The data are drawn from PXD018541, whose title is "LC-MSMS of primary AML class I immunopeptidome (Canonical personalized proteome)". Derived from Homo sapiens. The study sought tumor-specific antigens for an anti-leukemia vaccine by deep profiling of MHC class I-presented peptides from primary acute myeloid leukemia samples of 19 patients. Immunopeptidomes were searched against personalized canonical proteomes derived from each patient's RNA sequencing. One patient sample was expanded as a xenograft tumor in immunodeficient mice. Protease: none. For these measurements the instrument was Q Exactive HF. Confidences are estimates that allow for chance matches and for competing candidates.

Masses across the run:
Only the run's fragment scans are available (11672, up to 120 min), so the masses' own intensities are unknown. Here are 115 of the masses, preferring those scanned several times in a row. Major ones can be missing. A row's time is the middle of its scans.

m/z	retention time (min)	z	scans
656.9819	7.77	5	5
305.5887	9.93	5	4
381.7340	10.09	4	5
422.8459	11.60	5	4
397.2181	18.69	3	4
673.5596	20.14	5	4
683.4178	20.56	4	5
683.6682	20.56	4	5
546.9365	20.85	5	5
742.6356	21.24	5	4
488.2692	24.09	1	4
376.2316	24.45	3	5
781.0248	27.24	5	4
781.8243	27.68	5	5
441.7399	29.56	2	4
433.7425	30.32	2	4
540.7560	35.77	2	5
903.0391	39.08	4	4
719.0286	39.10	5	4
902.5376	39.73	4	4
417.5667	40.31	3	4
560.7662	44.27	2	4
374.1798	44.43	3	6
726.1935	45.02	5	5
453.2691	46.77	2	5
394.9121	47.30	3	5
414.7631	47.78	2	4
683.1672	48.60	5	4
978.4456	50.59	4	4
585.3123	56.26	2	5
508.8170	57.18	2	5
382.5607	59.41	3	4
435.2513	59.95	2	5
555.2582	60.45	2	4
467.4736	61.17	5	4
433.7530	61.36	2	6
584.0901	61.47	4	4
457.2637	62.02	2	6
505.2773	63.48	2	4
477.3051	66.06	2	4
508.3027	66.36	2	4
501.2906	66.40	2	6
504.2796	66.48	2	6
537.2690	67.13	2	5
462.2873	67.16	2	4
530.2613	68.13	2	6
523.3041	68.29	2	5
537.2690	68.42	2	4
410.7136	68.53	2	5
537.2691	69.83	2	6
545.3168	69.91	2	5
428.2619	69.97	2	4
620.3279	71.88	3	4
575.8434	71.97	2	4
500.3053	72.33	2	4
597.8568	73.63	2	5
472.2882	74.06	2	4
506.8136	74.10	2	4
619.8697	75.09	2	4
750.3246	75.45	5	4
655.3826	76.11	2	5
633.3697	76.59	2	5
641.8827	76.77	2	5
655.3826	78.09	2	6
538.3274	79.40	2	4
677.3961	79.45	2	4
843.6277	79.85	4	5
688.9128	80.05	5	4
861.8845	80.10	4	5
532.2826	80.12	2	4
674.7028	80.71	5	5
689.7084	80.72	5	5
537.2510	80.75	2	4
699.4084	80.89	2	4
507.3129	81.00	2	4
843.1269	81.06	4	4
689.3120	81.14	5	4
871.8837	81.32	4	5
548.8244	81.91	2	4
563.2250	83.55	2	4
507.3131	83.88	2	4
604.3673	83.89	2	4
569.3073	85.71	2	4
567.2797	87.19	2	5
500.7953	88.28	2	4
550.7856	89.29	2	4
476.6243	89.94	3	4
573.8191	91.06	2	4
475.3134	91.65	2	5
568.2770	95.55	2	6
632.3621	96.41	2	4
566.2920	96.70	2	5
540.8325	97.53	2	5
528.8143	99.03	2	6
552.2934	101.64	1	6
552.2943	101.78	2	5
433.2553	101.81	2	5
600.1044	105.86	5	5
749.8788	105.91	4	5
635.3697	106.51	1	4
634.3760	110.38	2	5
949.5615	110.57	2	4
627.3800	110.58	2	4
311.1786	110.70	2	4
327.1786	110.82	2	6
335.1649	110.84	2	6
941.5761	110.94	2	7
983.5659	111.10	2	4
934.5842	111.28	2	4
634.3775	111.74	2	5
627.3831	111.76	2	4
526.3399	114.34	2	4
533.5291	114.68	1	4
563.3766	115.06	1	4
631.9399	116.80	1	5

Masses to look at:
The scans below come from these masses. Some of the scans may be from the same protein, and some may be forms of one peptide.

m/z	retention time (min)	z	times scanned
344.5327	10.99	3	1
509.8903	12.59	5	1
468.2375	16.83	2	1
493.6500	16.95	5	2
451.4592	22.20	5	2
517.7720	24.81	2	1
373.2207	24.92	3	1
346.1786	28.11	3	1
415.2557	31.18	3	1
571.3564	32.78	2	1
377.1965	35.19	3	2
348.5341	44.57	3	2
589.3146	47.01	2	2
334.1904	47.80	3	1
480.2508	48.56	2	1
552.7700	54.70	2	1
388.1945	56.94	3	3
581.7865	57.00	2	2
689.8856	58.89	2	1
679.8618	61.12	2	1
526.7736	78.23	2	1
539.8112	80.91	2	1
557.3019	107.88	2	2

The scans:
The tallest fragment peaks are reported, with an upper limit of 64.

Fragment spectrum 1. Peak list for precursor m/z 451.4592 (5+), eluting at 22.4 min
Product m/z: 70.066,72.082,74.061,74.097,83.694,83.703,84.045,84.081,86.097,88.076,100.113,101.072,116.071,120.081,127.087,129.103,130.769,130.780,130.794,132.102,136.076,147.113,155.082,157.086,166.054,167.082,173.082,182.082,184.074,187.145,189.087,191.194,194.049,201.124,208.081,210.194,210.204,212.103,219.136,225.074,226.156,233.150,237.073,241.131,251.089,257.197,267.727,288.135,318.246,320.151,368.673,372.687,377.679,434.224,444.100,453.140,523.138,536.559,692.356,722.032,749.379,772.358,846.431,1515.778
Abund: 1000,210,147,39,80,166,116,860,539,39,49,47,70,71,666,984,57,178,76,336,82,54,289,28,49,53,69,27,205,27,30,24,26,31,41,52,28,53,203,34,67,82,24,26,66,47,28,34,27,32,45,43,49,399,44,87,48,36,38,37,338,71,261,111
Marked peaks: no ion series assigned
Candidates, best first: no reliable match

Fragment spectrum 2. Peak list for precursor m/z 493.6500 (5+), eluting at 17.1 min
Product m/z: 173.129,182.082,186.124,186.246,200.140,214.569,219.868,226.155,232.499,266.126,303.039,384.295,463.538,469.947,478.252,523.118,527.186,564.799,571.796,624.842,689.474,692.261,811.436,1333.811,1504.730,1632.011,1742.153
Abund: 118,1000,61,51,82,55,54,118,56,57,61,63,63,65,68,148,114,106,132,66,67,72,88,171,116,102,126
Marked peaks: no ion series assigned
Candidates, best first: unidentified

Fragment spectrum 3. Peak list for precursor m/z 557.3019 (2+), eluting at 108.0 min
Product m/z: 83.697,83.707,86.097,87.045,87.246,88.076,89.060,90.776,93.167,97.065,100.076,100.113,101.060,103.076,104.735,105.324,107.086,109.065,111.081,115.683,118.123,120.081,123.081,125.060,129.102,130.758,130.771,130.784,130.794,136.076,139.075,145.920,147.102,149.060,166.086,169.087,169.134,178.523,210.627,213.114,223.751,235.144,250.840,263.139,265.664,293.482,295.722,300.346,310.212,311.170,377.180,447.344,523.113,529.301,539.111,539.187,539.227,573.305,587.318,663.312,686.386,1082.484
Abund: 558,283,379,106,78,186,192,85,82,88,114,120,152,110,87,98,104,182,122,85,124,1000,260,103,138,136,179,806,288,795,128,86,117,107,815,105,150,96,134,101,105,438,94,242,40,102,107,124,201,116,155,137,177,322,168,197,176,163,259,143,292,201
Marked peaks: 166.086 -> y(1) | 263.139 -> b(2) | 377.180 -> b(3) | 573.305 -> b(5) | 686.386 -> b(6) | 235.144 -> a(2) | 310.212 -> internal-PVI | 311.170 -> internal-NPV | 86.097 -> imm(L/I) | 120.081 -> imm(F) | 136.076 -> imm(Y)
Candidates, best first:
* VYNPVIYVF (prob. 0.99)
Source protein: Opsin-3 (OPN3, Q9H1Y3)

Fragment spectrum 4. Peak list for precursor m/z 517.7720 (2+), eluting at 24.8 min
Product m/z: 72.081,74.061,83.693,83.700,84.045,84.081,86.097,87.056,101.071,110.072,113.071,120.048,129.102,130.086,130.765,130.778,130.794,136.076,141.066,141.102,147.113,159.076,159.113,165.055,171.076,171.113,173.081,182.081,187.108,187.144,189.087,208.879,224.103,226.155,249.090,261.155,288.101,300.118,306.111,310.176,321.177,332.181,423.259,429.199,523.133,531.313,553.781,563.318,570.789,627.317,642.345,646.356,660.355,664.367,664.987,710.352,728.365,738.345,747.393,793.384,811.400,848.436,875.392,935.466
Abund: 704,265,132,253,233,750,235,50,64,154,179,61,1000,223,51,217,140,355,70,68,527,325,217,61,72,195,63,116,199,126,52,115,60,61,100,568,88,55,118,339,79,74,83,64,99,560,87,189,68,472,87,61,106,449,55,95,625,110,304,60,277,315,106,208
Marked peaks: 147.113 -> y(1) | 321.177 -> y(3) | 531.313 -> y(5) | 660.355 -> y(6) | 747.393 -> y(7) | 848.436 -> y(8) | 935.466 -> y(9) | 187.108 -> b(2) | 129.102 -> y(1)-H2O | 130.086 -> y(1)-NH3 | 642.345 -> y(6)-H2O | 159.113 -> a(2) | 72.081 -> imm(V) | 74.061 -> imm(T) | 84.045 -> imm(E-H2O) | 84.081 -> imm(K-NH3) | 86.097 -> imm(L/I)
Candidates, best first:
* VSTSEPLSSK (prob. 0.99)
Source protein: Leukosialin (SPN, P16150)

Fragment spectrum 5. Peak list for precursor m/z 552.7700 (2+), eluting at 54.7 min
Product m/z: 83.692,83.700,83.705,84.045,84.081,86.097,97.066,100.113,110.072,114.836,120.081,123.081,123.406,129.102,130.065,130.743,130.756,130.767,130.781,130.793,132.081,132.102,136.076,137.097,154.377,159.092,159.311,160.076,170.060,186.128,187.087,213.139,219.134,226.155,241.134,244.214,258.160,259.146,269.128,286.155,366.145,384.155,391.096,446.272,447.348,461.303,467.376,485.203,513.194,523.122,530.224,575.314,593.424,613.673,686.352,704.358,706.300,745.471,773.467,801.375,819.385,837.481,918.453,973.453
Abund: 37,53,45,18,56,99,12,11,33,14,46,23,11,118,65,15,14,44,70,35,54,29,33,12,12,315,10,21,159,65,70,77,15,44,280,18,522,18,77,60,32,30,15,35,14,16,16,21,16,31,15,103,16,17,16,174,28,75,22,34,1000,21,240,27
Marked peaks: 132.102 -> y(1) | 219.134 -> y(2) | 446.272 -> y(4) | 575.314 -> y(5) | 704.358 -> y(6) | 819.385 -> y(7) | 918.453 -> y(8) | 286.155 -> b(2) | 530.224 -> b(4) | 686.352 -> y(6)-H2O | 801.375 -> y(7)-H2O | 258.160 -> a(2) | 84.045 -> imm(E-H2O) | 86.097 -> imm(L/I) | 159.092 -> imm(W)
Candidates, best first:
* WVDEERASL (prob. 0.99)
Source protein: Protein LYRIC (MTDH, Q86UE4)

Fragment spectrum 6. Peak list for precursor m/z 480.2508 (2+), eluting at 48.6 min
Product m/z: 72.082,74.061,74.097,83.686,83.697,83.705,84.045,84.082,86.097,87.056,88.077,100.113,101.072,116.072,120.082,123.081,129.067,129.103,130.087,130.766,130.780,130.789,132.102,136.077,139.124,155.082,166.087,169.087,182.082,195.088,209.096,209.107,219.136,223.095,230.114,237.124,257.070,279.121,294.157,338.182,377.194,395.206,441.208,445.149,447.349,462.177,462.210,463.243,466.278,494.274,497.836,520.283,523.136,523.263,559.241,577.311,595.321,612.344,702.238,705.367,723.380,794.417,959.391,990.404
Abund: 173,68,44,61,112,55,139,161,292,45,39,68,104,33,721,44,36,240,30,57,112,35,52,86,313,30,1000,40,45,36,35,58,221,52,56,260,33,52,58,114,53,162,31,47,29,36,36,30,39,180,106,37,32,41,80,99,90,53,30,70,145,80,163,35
Marked peaks: 166.087 -> y(1) | 237.124 -> y(2) | 338.182 -> b(3) | 395.206 -> b(4) | 494.274 -> b(5) | 595.321 -> b(6) | 723.380 -> b(7) | 794.417 -> b(8) | 377.194 -> b(4)-H2O | 577.311 -> b(6)-H2O | 705.367 -> b(7)-H2O | 74.061 -> a(1) | 466.278 -> a(5) | 195.088 -> internal-HG | 230.114 -> internal-TQ | 294.157 -> internal-VHG | 72.082 -> imm(V) | 84.045 -> imm(Q-NH3) | 101.072 -> imm(Q) | 120.082 -> imm(F)
Candidates, best first:
* TVHGVTQAF (prob. 0.99)
Source protein: Required for excision 1-B domain-containing protein (REX1BD, Q96EN9)

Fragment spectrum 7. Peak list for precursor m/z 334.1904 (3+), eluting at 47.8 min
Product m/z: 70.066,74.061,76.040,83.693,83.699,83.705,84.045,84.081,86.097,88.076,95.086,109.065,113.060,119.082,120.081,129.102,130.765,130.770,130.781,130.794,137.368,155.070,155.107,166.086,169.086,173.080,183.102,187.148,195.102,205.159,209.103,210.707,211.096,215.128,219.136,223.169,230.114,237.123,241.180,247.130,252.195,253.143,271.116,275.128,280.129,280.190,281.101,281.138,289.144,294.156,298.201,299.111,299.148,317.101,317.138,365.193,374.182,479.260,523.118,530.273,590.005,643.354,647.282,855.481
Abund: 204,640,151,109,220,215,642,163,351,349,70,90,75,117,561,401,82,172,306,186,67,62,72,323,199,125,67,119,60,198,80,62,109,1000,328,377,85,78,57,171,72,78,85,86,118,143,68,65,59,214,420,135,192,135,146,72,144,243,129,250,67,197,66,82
Marked peaks: 166.086 -> y(1) | 237.123 -> y(2) | 374.182 -> y(3) | 530.273 -> y(5) | 643.354 -> y(6) | 230.114 -> b(2) | 74.061 -> a(1) | 294.156 -> internal-GVH | 365.193 -> internal-GVHA | 84.045 -> imm(Q-NH3) | 84.081 -> imm(K-NH3) | 86.097 -> imm(L/I) | 120.081 -> imm(F)
Candidates, best first:
* TQKIGVHAF (prob. 0.99)
Source protein: Ubiquitin-like protein ISG15 (ISG15, P05161)

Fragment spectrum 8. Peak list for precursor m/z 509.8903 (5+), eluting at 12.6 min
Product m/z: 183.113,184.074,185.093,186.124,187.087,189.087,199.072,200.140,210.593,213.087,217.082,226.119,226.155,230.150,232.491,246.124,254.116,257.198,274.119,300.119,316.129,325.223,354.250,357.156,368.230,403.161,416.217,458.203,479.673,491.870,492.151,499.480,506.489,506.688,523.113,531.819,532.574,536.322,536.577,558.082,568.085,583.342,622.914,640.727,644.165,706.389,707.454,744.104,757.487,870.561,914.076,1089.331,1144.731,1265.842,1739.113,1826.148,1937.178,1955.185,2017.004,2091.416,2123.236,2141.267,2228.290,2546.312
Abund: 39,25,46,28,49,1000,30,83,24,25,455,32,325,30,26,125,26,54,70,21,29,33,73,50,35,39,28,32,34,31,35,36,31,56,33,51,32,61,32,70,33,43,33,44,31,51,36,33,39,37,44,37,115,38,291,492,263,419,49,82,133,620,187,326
Marked peaks: 1144.731 -> y(9) | 757.487 -> y(12)(2+) | 1739.113 -> y(14) | 1826.148 -> y(15) | 1955.185 -> y(16) | 2141.267 -> y(17) | 2228.290 -> y(18) | 217.082 -> b(2) | 1937.178 -> y(16)-H2O | 199.072 -> b(2)-H2O | 300.119 -> b(3)-H2O | 189.087 -> a(2) | 506.489 -> precursor-NH3(5+) | 185.093 -> internal-SP | 200.140 -> internal-KA | 226.155 -> internal-PK | 246.124 -> internal-SW-CO | 257.198 -> internal-KK | 274.119 -> internal-SW | 316.129 -> internal-WE | 403.161 -> internal-SWE | 506.688 -> precursor-NH3(5+) M+1
Candidates, best first:
* SETSWESPKQIKKKKKARRET (prob. 0.90)
Source protein: Protein LYRIC (MTDH, Q86UE4)

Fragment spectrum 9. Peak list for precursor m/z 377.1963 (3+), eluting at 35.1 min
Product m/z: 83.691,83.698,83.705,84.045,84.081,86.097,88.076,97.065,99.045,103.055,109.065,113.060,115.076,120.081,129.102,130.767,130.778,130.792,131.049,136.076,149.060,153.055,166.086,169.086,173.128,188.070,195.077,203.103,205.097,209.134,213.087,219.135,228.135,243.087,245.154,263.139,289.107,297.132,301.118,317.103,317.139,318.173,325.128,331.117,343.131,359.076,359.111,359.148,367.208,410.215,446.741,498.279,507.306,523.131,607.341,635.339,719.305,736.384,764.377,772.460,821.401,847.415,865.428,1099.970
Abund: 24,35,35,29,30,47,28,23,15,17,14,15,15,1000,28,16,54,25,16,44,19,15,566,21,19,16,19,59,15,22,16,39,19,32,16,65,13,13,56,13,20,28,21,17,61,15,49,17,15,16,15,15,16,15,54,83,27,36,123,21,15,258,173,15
Marked peaks: 166.086 -> y(1) | 635.339 -> b(5) | 318.173 -> b(5)(2+) | 736.384 -> b(6) | 865.428 -> b(7) | 847.415 -> b(7)-H2O | 607.341 -> a(5) | 84.045 -> imm(E-H2O) | 84.081 -> imm(K-NH3) | 86.097 -> imm(L/I) | 120.081 -> imm(F) | 136.076 -> imm(Y)
Candidates, best first:
* KTLYETEVF (prob. 0.90)
Source protein: Thyroxine-binding globulin (SERPINA7, P05543)

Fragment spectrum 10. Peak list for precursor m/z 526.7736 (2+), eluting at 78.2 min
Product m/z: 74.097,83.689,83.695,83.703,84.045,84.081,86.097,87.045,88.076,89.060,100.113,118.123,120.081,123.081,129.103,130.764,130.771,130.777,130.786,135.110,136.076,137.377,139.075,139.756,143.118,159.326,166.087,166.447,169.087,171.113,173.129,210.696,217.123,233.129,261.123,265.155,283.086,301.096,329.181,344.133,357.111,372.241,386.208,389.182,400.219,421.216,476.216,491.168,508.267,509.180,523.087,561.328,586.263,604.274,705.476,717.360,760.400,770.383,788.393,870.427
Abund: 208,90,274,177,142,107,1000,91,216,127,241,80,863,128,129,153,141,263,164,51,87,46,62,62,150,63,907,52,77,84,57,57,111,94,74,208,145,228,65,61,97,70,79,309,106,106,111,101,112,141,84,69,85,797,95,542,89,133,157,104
Marked peaks: 166.087 -> y(1) | 265.155 -> y(2) | 261.123 -> b(2) | 389.182 -> b(3) | 476.216 -> b(4) | 604.274 -> b(5) | 717.360 -> b(6) | 788.393 -> b(7) | 586.263 -> b(5)-H2O | 770.383 -> b(7)-H2O | 870.427 -> b(8)-NH3 | 233.129 -> a(2) | 760.400 -> a(7) | 143.118 -> internal-AV-CO | 171.113 -> internal-AV | 329.181 -> internal-SQI | 400.219 -> internal-SQIA | 84.045 -> imm(Q-NH3) | 86.097 -> imm(L/I) | 120.081 -> imm(F) | 136.076 -> imm(Y)
Candidates, best first:
* PYQSQIAVF (prob. 0.99)
Source protein: Cell cycle checkpoint protein RAD17 (RAD17, O75943)

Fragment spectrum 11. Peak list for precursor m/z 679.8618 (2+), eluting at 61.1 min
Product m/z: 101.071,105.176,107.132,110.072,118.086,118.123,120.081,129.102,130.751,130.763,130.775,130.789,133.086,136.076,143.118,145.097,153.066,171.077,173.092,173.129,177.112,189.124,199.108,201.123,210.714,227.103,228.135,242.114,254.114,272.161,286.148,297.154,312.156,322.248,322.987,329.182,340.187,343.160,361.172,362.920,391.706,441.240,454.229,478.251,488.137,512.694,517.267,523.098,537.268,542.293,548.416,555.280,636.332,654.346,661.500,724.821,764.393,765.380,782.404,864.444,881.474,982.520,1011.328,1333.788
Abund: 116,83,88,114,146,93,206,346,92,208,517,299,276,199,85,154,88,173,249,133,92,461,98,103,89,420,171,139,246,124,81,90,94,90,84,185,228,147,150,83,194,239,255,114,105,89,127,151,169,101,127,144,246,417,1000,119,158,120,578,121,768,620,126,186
Marked peaks: 118.086 -> y(1) | 189.124 -> y(2) | 478.251 -> y(5) | 227.103 -> b(2) | 340.187 -> b(3) | 454.229 -> b(4) | 555.280 -> b(5) | 654.346 -> b(6) | 782.404 -> b(7) | 881.474 -> b(8) | 982.520 -> b(9) | 272.161 -> y(3)-H2O | 537.268 -> b(5)-H2O | 636.332 -> b(6)-H2O | 764.393 -> b(7)-H2O | 765.380 -> b(7)-NH3 | 864.444 -> b(8)-NH3 | 199.108 -> a(2) | 329.182 -> internal-INT | 361.172 -> internal-TSTA | 101.071 -> imm(Q)
Candidates, best first:
* PEINTVQVTSTAV (prob. 0.99)
Source protein: Kappa-casein (CSN3, P02668, Bos taurus), a common contaminant

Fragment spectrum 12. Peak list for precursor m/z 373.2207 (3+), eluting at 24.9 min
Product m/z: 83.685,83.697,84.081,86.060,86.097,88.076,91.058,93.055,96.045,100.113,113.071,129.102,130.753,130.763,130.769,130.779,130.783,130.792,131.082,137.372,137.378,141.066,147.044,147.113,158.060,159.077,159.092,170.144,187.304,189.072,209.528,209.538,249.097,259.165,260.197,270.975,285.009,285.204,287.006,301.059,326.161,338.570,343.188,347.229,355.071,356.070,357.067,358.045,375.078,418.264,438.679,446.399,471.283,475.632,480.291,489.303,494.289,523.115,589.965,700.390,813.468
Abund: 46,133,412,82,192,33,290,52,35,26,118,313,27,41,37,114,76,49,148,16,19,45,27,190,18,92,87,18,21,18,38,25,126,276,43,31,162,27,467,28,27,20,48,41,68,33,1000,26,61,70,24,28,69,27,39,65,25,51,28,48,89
Marked peaks: 147.113 -> y(1) | 260.197 -> y(2) | 347.229 -> y(3) | 418.264 -> y(4) | 489.303 -> y(5) | 480.291 -> y(8)(2+) | 159.077 -> b(2) | 700.390 -> b(6) | 129.102 -> y(1)-H2O | 471.283 -> y(8)-H2O(2+) | 141.066 -> b(2)-H2O | 131.082 -> a(2) | 84.081 -> imm(K-NH3) | 86.097 -> imm(L/I) | 159.092 -> imm(W)
Candidates, best first:
* GTWRKAASLK (prob. 0.99)
Source protein: Large ribosomal subunit protein uL4 (RPL4, P36578)

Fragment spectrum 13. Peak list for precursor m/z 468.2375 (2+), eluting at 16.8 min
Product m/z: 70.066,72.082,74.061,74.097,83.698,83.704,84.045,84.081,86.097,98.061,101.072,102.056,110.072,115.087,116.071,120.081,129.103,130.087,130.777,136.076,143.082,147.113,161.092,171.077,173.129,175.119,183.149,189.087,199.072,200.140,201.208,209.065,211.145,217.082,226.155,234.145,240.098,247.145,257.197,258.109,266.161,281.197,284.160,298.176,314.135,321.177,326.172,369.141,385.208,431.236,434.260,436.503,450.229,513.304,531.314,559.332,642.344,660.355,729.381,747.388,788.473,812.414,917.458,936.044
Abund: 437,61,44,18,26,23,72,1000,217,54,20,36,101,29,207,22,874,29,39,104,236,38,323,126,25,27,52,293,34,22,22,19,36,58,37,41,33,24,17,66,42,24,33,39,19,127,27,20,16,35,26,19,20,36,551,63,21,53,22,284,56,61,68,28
Relative to scan 4, this peptide measures about 99.07 Da lighter. Recurring here: scan 4's y(1), y(3), y(5), y(6) and y(7).
Marked peaks: 147.113 -> y(1) | 234.145 -> y(2) | 321.177 -> y(3) | 434.260 -> y(4) | 531.314 -> y(5) | 266.161 -> y(5)(2+) | 660.355 -> y(6) | 747.388 -> y(7) | 189.087 -> b(2) | 129.103 -> y(1)-H2O | 130.087 -> y(1)-NH3 | 513.304 -> y(5)-H2O | 642.344 -> y(6)-H2O | 729.381 -> y(7)-H2O | 171.077 -> b(2)-H2O | 258.109 -> b(3)-H2O | 161.092 -> a(2) | 183.149 -> internal-PL-CO | 199.072 -> internal-SE-H2O | 211.145 -> internal-PL | 217.082 -> internal-SE | 298.176 -> internal-PLS | 314.135 -> internal-SEP | 385.208 -> internal-PLSS | 70.066 -> imm(P) | 74.061 -> imm(T) | 84.045 -> imm(E-H2O) | 84.081 -> imm(K-NH3) | 86.097 -> imm(L/I) | 102.056 -> imm(E)
Candidates, best first:
* STSEPLSSK (prob. 0.99)
Source protein: Leukosialin (SPN, P16150)

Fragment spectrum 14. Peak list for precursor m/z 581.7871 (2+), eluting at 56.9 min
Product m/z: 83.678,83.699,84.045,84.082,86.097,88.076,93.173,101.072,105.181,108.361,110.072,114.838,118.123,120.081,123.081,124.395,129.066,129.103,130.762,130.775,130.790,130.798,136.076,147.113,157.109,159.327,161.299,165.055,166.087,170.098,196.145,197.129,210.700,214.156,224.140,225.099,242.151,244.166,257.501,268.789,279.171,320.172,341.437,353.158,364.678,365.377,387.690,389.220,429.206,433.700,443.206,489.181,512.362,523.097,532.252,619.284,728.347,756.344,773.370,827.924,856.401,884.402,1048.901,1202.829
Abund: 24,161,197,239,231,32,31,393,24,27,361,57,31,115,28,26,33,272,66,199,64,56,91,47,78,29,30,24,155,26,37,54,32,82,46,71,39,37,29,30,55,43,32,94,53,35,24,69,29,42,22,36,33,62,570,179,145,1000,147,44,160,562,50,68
Marked peaks: 166.087 -> y(1) | 279.171 -> y(2) | 320.172 -> b(2) | 532.252 -> b(4) | 619.284 -> b(5) | 756.344 -> b(6) | 884.402 -> b(7) | 389.220 -> y(3)-H2O | 433.700 -> b(7)-H2O(2+) | 728.347 -> a(6) | 214.156 -> internal-QL-CO | 225.099 -> internal-SH | 242.151 -> internal-QL | 353.158 -> internal-SHQ | 84.045 -> imm(Q-NH3) | 86.097 -> imm(L/I) | 101.072 -> imm(Q) | 110.072 -> imm(H) | 120.081 -> imm(F) | 136.076 -> imm(Y)
Candidates, best first:
* RYPDSHQLF (prob. 0.99)
Source protein: Ras GTPase-activating protein-binding protein 2 (G3BP2, Q9UN86)

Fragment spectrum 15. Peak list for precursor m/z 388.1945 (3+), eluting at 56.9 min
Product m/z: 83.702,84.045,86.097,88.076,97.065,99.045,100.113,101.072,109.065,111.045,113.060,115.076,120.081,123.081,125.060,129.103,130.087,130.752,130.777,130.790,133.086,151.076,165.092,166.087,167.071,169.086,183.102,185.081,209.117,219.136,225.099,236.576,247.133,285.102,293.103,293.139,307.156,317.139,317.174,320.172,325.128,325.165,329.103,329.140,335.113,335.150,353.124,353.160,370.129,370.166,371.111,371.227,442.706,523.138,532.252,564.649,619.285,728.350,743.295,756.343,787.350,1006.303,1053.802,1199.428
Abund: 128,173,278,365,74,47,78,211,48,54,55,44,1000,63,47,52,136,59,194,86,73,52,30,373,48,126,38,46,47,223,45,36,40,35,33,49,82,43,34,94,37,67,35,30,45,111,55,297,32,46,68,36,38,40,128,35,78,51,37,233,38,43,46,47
The same neutral mass as scan 14, in a different charge state and at about the same time. Recurring here: that scan's b(2), b(4), b(5), b(6) and y(1).
Marked peaks: 166.087 -> y(1) | 320.172 -> b(2) | 209.117 -> b(3)(2+) | 532.252 -> b(4) | 619.285 -> b(5) | 756.343 -> b(6) | 442.706 -> b(7)(2+) | 307.156 -> y(5)-H2O(2+) | 370.166 -> b(6)-NH3(2+) | 728.350 -> a(6) | 335.150 -> internal-SHQ-H2O | 353.160 -> internal-SHQ | 84.045 -> imm(Q-NH3) | 86.097 -> imm(L/I) | 101.072 -> imm(Q) | 120.081 -> imm(F)
Candidates, best first:
* RYPDSHQLF (prob. 0.99)
Source protein: Ras GTPase-activating protein-binding protein 2 (G3BP2, Q9UN86)

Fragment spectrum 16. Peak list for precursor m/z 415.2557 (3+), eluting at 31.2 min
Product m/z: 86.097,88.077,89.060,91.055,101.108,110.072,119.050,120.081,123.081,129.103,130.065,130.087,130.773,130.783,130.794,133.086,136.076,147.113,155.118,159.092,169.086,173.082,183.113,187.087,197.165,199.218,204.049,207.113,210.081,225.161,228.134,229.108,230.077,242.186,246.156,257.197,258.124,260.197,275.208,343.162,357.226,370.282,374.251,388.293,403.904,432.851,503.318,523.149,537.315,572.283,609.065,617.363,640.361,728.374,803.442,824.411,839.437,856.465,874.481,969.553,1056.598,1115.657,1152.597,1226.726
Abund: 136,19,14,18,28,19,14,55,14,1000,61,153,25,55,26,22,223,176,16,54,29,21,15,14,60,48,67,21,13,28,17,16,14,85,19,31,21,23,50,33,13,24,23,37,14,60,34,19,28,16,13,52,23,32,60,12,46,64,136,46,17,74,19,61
Marked peaks: 147.113 -> y(1) | 275.208 -> y(2) | 388.293 -> y(3) | 503.318 -> y(4) | 617.363 -> y(5) | 803.442 -> y(6) | 874.481 -> y(7) | 1115.657 -> y(9) | 242.186 -> b(2) | 370.282 -> b(3) | 856.465 -> b(7) | 969.553 -> b(8) | 129.103 -> y(1)-H2O | 130.087 -> y(1)-NH3 | 257.197 -> y(2)-H2O | 225.161 -> b(2)-NH3 | 839.437 -> b(7)-NH3 | 101.108 -> a(1) | 343.162 -> internal-NDI | 86.097 -> imm(L/I) | 159.092 -> imm(W)
Candidates, best first:
* KLKAWNDIKK (prob. 0.99)
Source protein: Large ribosomal subunit protein uL4 (RPL4, P36578)

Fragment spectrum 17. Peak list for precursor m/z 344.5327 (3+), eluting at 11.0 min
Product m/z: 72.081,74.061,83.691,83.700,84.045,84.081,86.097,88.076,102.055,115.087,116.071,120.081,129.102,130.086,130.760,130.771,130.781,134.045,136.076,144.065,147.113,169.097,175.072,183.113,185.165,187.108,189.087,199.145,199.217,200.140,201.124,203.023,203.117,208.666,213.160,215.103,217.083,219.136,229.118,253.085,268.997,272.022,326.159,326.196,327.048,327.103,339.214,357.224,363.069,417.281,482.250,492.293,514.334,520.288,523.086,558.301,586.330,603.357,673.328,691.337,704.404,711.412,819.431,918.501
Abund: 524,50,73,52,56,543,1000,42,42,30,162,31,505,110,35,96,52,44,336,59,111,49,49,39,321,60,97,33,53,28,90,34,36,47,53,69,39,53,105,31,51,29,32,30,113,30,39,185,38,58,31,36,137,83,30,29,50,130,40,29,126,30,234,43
Marked peaks: 147.113 -> y(1) | 74.061 -> y(1)(2+) | 603.357 -> y(5) | 704.404 -> y(6) | 819.431 -> y(7) | 918.501 -> y(8) | 213.160 -> b(2) | 129.102 -> y(1)-H2O | 130.086 -> y(1)-NH3 | 586.330 -> y(5)-NH3 | 185.165 -> a(2) | 187.108 -> internal-VD-CO | 189.087 -> internal-DT-CO | 215.103 -> internal-VD | 217.083 -> internal-DT | 72.081 -> imm(V) | 84.045 -> imm(Q-NH3) | 84.081 -> imm(K-NH3) | 86.097 -> imm(L/I)
Candidates, best first:
* LVDTARTQK (prob. 0.99)
Source protein: Eukaryotic translation initiation factor 3 subunit D (EIF3D, O15371)
Looks chimeric with: RVTYPAKAK (3+), giving 357.224 -> b(3) | 417.281 -> y(4) | 514.334 -> y(5) | 520.288 -> b(4)

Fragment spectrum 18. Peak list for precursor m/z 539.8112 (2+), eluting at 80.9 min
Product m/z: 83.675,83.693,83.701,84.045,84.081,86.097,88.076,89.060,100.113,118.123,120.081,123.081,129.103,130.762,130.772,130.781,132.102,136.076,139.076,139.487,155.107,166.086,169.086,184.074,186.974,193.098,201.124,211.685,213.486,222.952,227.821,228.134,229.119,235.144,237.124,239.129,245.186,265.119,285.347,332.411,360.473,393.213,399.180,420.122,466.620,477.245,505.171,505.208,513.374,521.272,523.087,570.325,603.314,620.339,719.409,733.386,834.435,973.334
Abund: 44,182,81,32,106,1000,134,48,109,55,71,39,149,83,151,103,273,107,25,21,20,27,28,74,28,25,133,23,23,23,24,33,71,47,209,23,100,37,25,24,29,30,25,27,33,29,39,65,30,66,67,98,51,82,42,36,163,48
Marked peaks: 132.102 -> y(1) | 245.186 -> y(2) | 265.119 -> b(2) | 393.213 -> b(3) | 521.272 -> b(4) | 620.339 -> b(5) | 719.409 -> b(6) | 834.435 -> b(7) | 603.314 -> b(5)-NH3 | 237.124 -> a(2) | 201.124 -> internal-DL-CO | 228.134 -> internal-QV | 229.119 -> internal-DL | 84.045 -> imm(Q-NH3) | 84.081 -> imm(K-NH3) | 86.097 -> imm(L/I) | 136.076 -> imm(Y)
Candidates, best first:
* TYKQVVDLI (prob. 0.99)
Source protein: Cytohesin-interacting protein (CYTIP, O60759)

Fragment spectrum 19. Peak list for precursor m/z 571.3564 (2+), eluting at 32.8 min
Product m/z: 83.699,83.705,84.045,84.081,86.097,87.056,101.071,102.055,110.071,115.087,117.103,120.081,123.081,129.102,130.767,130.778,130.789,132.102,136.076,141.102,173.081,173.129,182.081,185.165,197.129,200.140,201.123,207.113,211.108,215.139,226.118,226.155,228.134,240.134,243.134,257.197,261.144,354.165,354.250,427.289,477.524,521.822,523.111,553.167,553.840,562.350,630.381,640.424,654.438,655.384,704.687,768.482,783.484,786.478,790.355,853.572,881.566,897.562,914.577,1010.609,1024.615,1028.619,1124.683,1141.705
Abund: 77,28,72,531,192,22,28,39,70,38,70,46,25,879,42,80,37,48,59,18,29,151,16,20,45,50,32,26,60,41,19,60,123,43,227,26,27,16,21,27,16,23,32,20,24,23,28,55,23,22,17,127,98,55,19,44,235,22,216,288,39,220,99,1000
Marked peaks: 132.102 -> y(1) | 261.144 -> y(2) | 630.381 -> y(5) | 786.478 -> y(6) | 914.577 -> y(7) | 521.822 -> y(8)(2+) | 228.134 -> b(2) | 640.424 -> b(5) | 768.482 -> b(6) | 881.566 -> b(7) | 1010.609 -> b(8) | 243.134 -> y(2)-H2O | 211.108 -> b(2)-NH3 | 200.140 -> a(2) | 853.572 -> a(7) | 562.350 -> precursor-H2O(2+) | 1141.705 -> precursor | 84.045 -> imm(E-H2O) | 84.081 -> imm(K-NH3) | 86.097 -> imm(L/I) | 101.071 -> imm(Q) | 102.055 -> imm(E)
Candidates, best first:
* VQKRKQLEL (prob. 0.99)
Source protein: Non-POU domain-containing octamer-binding protein (NONO, Q15233)

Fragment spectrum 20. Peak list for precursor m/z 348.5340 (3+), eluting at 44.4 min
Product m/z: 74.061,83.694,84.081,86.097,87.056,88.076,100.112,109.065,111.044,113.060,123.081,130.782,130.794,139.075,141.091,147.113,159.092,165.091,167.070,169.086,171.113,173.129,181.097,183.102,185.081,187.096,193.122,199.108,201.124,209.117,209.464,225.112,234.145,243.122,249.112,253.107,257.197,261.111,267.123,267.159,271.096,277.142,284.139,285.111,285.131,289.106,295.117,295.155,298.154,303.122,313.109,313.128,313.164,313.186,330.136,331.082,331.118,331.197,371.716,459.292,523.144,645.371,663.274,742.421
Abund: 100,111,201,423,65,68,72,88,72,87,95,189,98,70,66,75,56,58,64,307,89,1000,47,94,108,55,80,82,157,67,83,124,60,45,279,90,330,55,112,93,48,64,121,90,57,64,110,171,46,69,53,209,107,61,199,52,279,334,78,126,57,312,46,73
Marked peaks: 147.113 -> y(1) | 74.061 -> y(1)(2+) | 234.145 -> y(2) | 331.197 -> y(3) | 459.292 -> y(4) | 645.371 -> y(5) | 742.421 -> y(6) | 371.716 -> y(6)(2+) | 201.124 -> b(2) | 313.186 -> y(3)-H2O | 173.129 -> a(2) | 84.081 -> imm(K-NH3) | 86.097 -> imm(L/I) | 159.092 -> imm(W)
Candidates, best first:
* SLTPWKPSK (prob. 0.99)
Source protein: Protein EVI2B (EVI2B, P34910)

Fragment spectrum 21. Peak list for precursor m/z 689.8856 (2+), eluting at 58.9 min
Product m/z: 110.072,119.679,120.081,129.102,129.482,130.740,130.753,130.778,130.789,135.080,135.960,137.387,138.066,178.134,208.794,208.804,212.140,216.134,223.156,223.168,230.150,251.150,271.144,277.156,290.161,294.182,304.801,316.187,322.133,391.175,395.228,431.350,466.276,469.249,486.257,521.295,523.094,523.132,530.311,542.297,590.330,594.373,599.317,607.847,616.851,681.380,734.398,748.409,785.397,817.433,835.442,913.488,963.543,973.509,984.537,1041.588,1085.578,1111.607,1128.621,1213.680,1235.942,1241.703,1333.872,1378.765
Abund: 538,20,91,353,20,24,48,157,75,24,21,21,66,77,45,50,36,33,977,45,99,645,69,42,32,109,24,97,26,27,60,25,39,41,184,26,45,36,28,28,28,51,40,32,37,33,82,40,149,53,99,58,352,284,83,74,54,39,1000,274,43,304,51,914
Marked peaks: 294.182 -> y(2) | 395.228 -> y(3) | 542.297 -> y(4) | 599.317 -> y(5) | 785.397 -> y(6) | 913.488 -> y(7) | 1041.588 -> y(8) | 521.295 -> y(8)(2+) | 1128.621 -> y(9) | 1241.703 -> y(10) | 251.150 -> b(2) | 466.276 -> b(4) | 594.373 -> b(5) | 984.537 -> b(8) | 1085.578 -> b(9) | 1213.680 -> b(10) | 277.156 -> y(2)-NH3 | 223.156 -> a(2) | 681.380 -> precursor-NH3(2+) | 1378.765 -> precursor | 212.140 -> internal-TK-H2O | 216.134 -> internal-SK | 230.150 -> internal-TK | 391.175 -> internal-WGF | 530.311 -> internal-SKKW | 110.072 -> imm(H) | 120.081 -> imm(F)
Candidates, best first:
* HISKKWGFTKF (prob. 0.99)
Source protein: Large ribosomal subunit protein uL16 (RPL10, P27635) (or a close relative)

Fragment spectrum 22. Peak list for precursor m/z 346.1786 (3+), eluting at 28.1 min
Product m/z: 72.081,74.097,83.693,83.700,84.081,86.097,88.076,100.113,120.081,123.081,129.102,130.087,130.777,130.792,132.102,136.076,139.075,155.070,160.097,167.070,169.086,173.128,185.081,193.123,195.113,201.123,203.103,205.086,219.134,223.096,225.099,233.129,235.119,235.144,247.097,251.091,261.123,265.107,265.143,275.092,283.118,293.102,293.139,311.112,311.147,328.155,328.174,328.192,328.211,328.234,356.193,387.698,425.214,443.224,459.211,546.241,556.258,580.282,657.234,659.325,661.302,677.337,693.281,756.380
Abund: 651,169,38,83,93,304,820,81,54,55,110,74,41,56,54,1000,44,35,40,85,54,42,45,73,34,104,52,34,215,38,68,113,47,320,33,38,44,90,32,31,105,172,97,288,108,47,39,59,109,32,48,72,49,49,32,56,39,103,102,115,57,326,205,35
Marked peaks: 132.102 -> y(1) | 219.134 -> y(2) | 356.193 -> y(3) | 443.224 -> y(4) | 580.282 -> y(5) | 677.337 -> y(6) | 387.698 -> y(7)(2+) | 201.123 -> y(2)-H2O | 425.214 -> y(4)-H2O | 659.325 -> y(6)-H2O | 756.380 -> y(7)-H2O | 235.144 -> a(2) | 195.113 -> internal-PP | 225.099 -> internal-HS | 233.129 -> internal-YP-CO | 235.119 -> internal-PH | 261.123 -> internal-YP | 459.211 -> internal-PHSH | 546.241 -> internal-PHSHS | 556.258 -> internal-PPHSH | 72.081 -> imm(V) | 86.097 -> imm(L/I) | 136.076 -> imm(Y)
Candidates, best first:
* VYPPHSHSI (prob. 0.99)
Source protein: Signal transducer and activator of transcription 6 (STAT6, P42226)

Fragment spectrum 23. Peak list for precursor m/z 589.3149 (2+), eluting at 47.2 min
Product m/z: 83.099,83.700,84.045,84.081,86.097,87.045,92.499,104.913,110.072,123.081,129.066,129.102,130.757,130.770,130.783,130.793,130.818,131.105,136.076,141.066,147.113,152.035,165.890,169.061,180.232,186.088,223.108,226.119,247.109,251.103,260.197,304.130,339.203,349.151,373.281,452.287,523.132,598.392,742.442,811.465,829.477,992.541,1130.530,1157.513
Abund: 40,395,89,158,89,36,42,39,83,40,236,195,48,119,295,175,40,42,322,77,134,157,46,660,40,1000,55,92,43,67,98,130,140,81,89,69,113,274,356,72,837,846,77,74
Marked peaks: 147.113 -> y(1) | 260.197 -> y(2) | 373.281 -> y(3) | 598.392 -> y(5) | 742.442 -> y(7) | 829.477 -> y(8) | 992.541 -> y(9) | 186.088 -> b(2) | 349.151 -> b(3) | 129.102 -> y(1)-H2O | 811.465 -> y(8)-H2O | 169.061 -> b(2)-NH3 | 223.108 -> internal-YS-CO | 226.119 -> internal-PQ | 251.103 -> internal-YS | 339.203 -> internal-PQL | 452.287 -> internal-PQLL | 84.045 -> imm(Q-NH3) | 84.081 -> imm(K-NH3) | 86.097 -> imm(L/I) | 136.076 -> imm(Y)
Candidates, best first:
* GQYSGSPQLLK (prob. 0.99)
Source protein: Dedicator of cytokinesis protein 7 (DOCK7, Q96N67)

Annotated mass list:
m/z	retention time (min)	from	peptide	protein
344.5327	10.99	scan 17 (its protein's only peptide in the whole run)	LVDTARTQK	EIF3D (rests on one peptide)
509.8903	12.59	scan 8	SETSWESPKQIKKKKKARRET	MTDH
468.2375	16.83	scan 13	STSEPLSSK	SPN
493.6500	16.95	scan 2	unknown	-
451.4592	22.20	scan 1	unknown	-
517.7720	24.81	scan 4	VSTSEPLSSK	SPN
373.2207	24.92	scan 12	GTWRKAASLK	RPL4
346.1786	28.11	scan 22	VYPPHSHSI	STAT6
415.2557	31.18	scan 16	KLKAWNDIKK	RPL4
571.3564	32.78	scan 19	VQKRKQLEL	NONO
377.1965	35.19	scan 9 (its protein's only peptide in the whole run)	KTLYETEVF	SERPINA7 (rests on one peptide)
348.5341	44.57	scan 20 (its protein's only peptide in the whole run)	SLTPWKPSK	EVI2B (rests on one peptide)
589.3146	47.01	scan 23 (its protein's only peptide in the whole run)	GQYSGSPQLLK	DOCK7 (rests on one peptide)
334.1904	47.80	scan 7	TQKIGVHAF	ISG15
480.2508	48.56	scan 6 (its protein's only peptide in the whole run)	TVHGVTQAF	REX1BD (rests on one peptide)
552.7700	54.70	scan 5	WVDEERASL	MTDH
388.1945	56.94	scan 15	RYPDSHQLF	G3BP2
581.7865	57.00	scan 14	RYPDSHQLF	G3BP2
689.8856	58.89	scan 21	HISKKWGFTKF	RPL10 (or a close relative)
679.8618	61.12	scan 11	PEINTVQVTSTAV	CSN3 of Bos taurus, a contaminant
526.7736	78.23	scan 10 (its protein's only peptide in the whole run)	PYQSQIAVF	RAD17 (rests on one peptide)
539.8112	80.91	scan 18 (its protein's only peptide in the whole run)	TYKQVVDLI	CYTIP (rests on one peptide)
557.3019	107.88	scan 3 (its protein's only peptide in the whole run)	VYNPVIYVF	OPN3 (rests on one peptide)

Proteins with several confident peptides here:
- Scans 4 and 13: 2 peptides of Leukosialin (SPN, P16150). These scans cover residues 34-43 of its 400 residues.
- Scans 5 and 8: 2 peptides of Protein LYRIC (MTDH, Q86UE4). These scans cover residues 404-412 and 562-582 of its 582 residues.
- Scans 12 and 16: 2 peptides of Large ribosomal subunit protein uL4 (RPL4, P36578). These scans cover residues 173-182 and 265-274 of its 427 residues.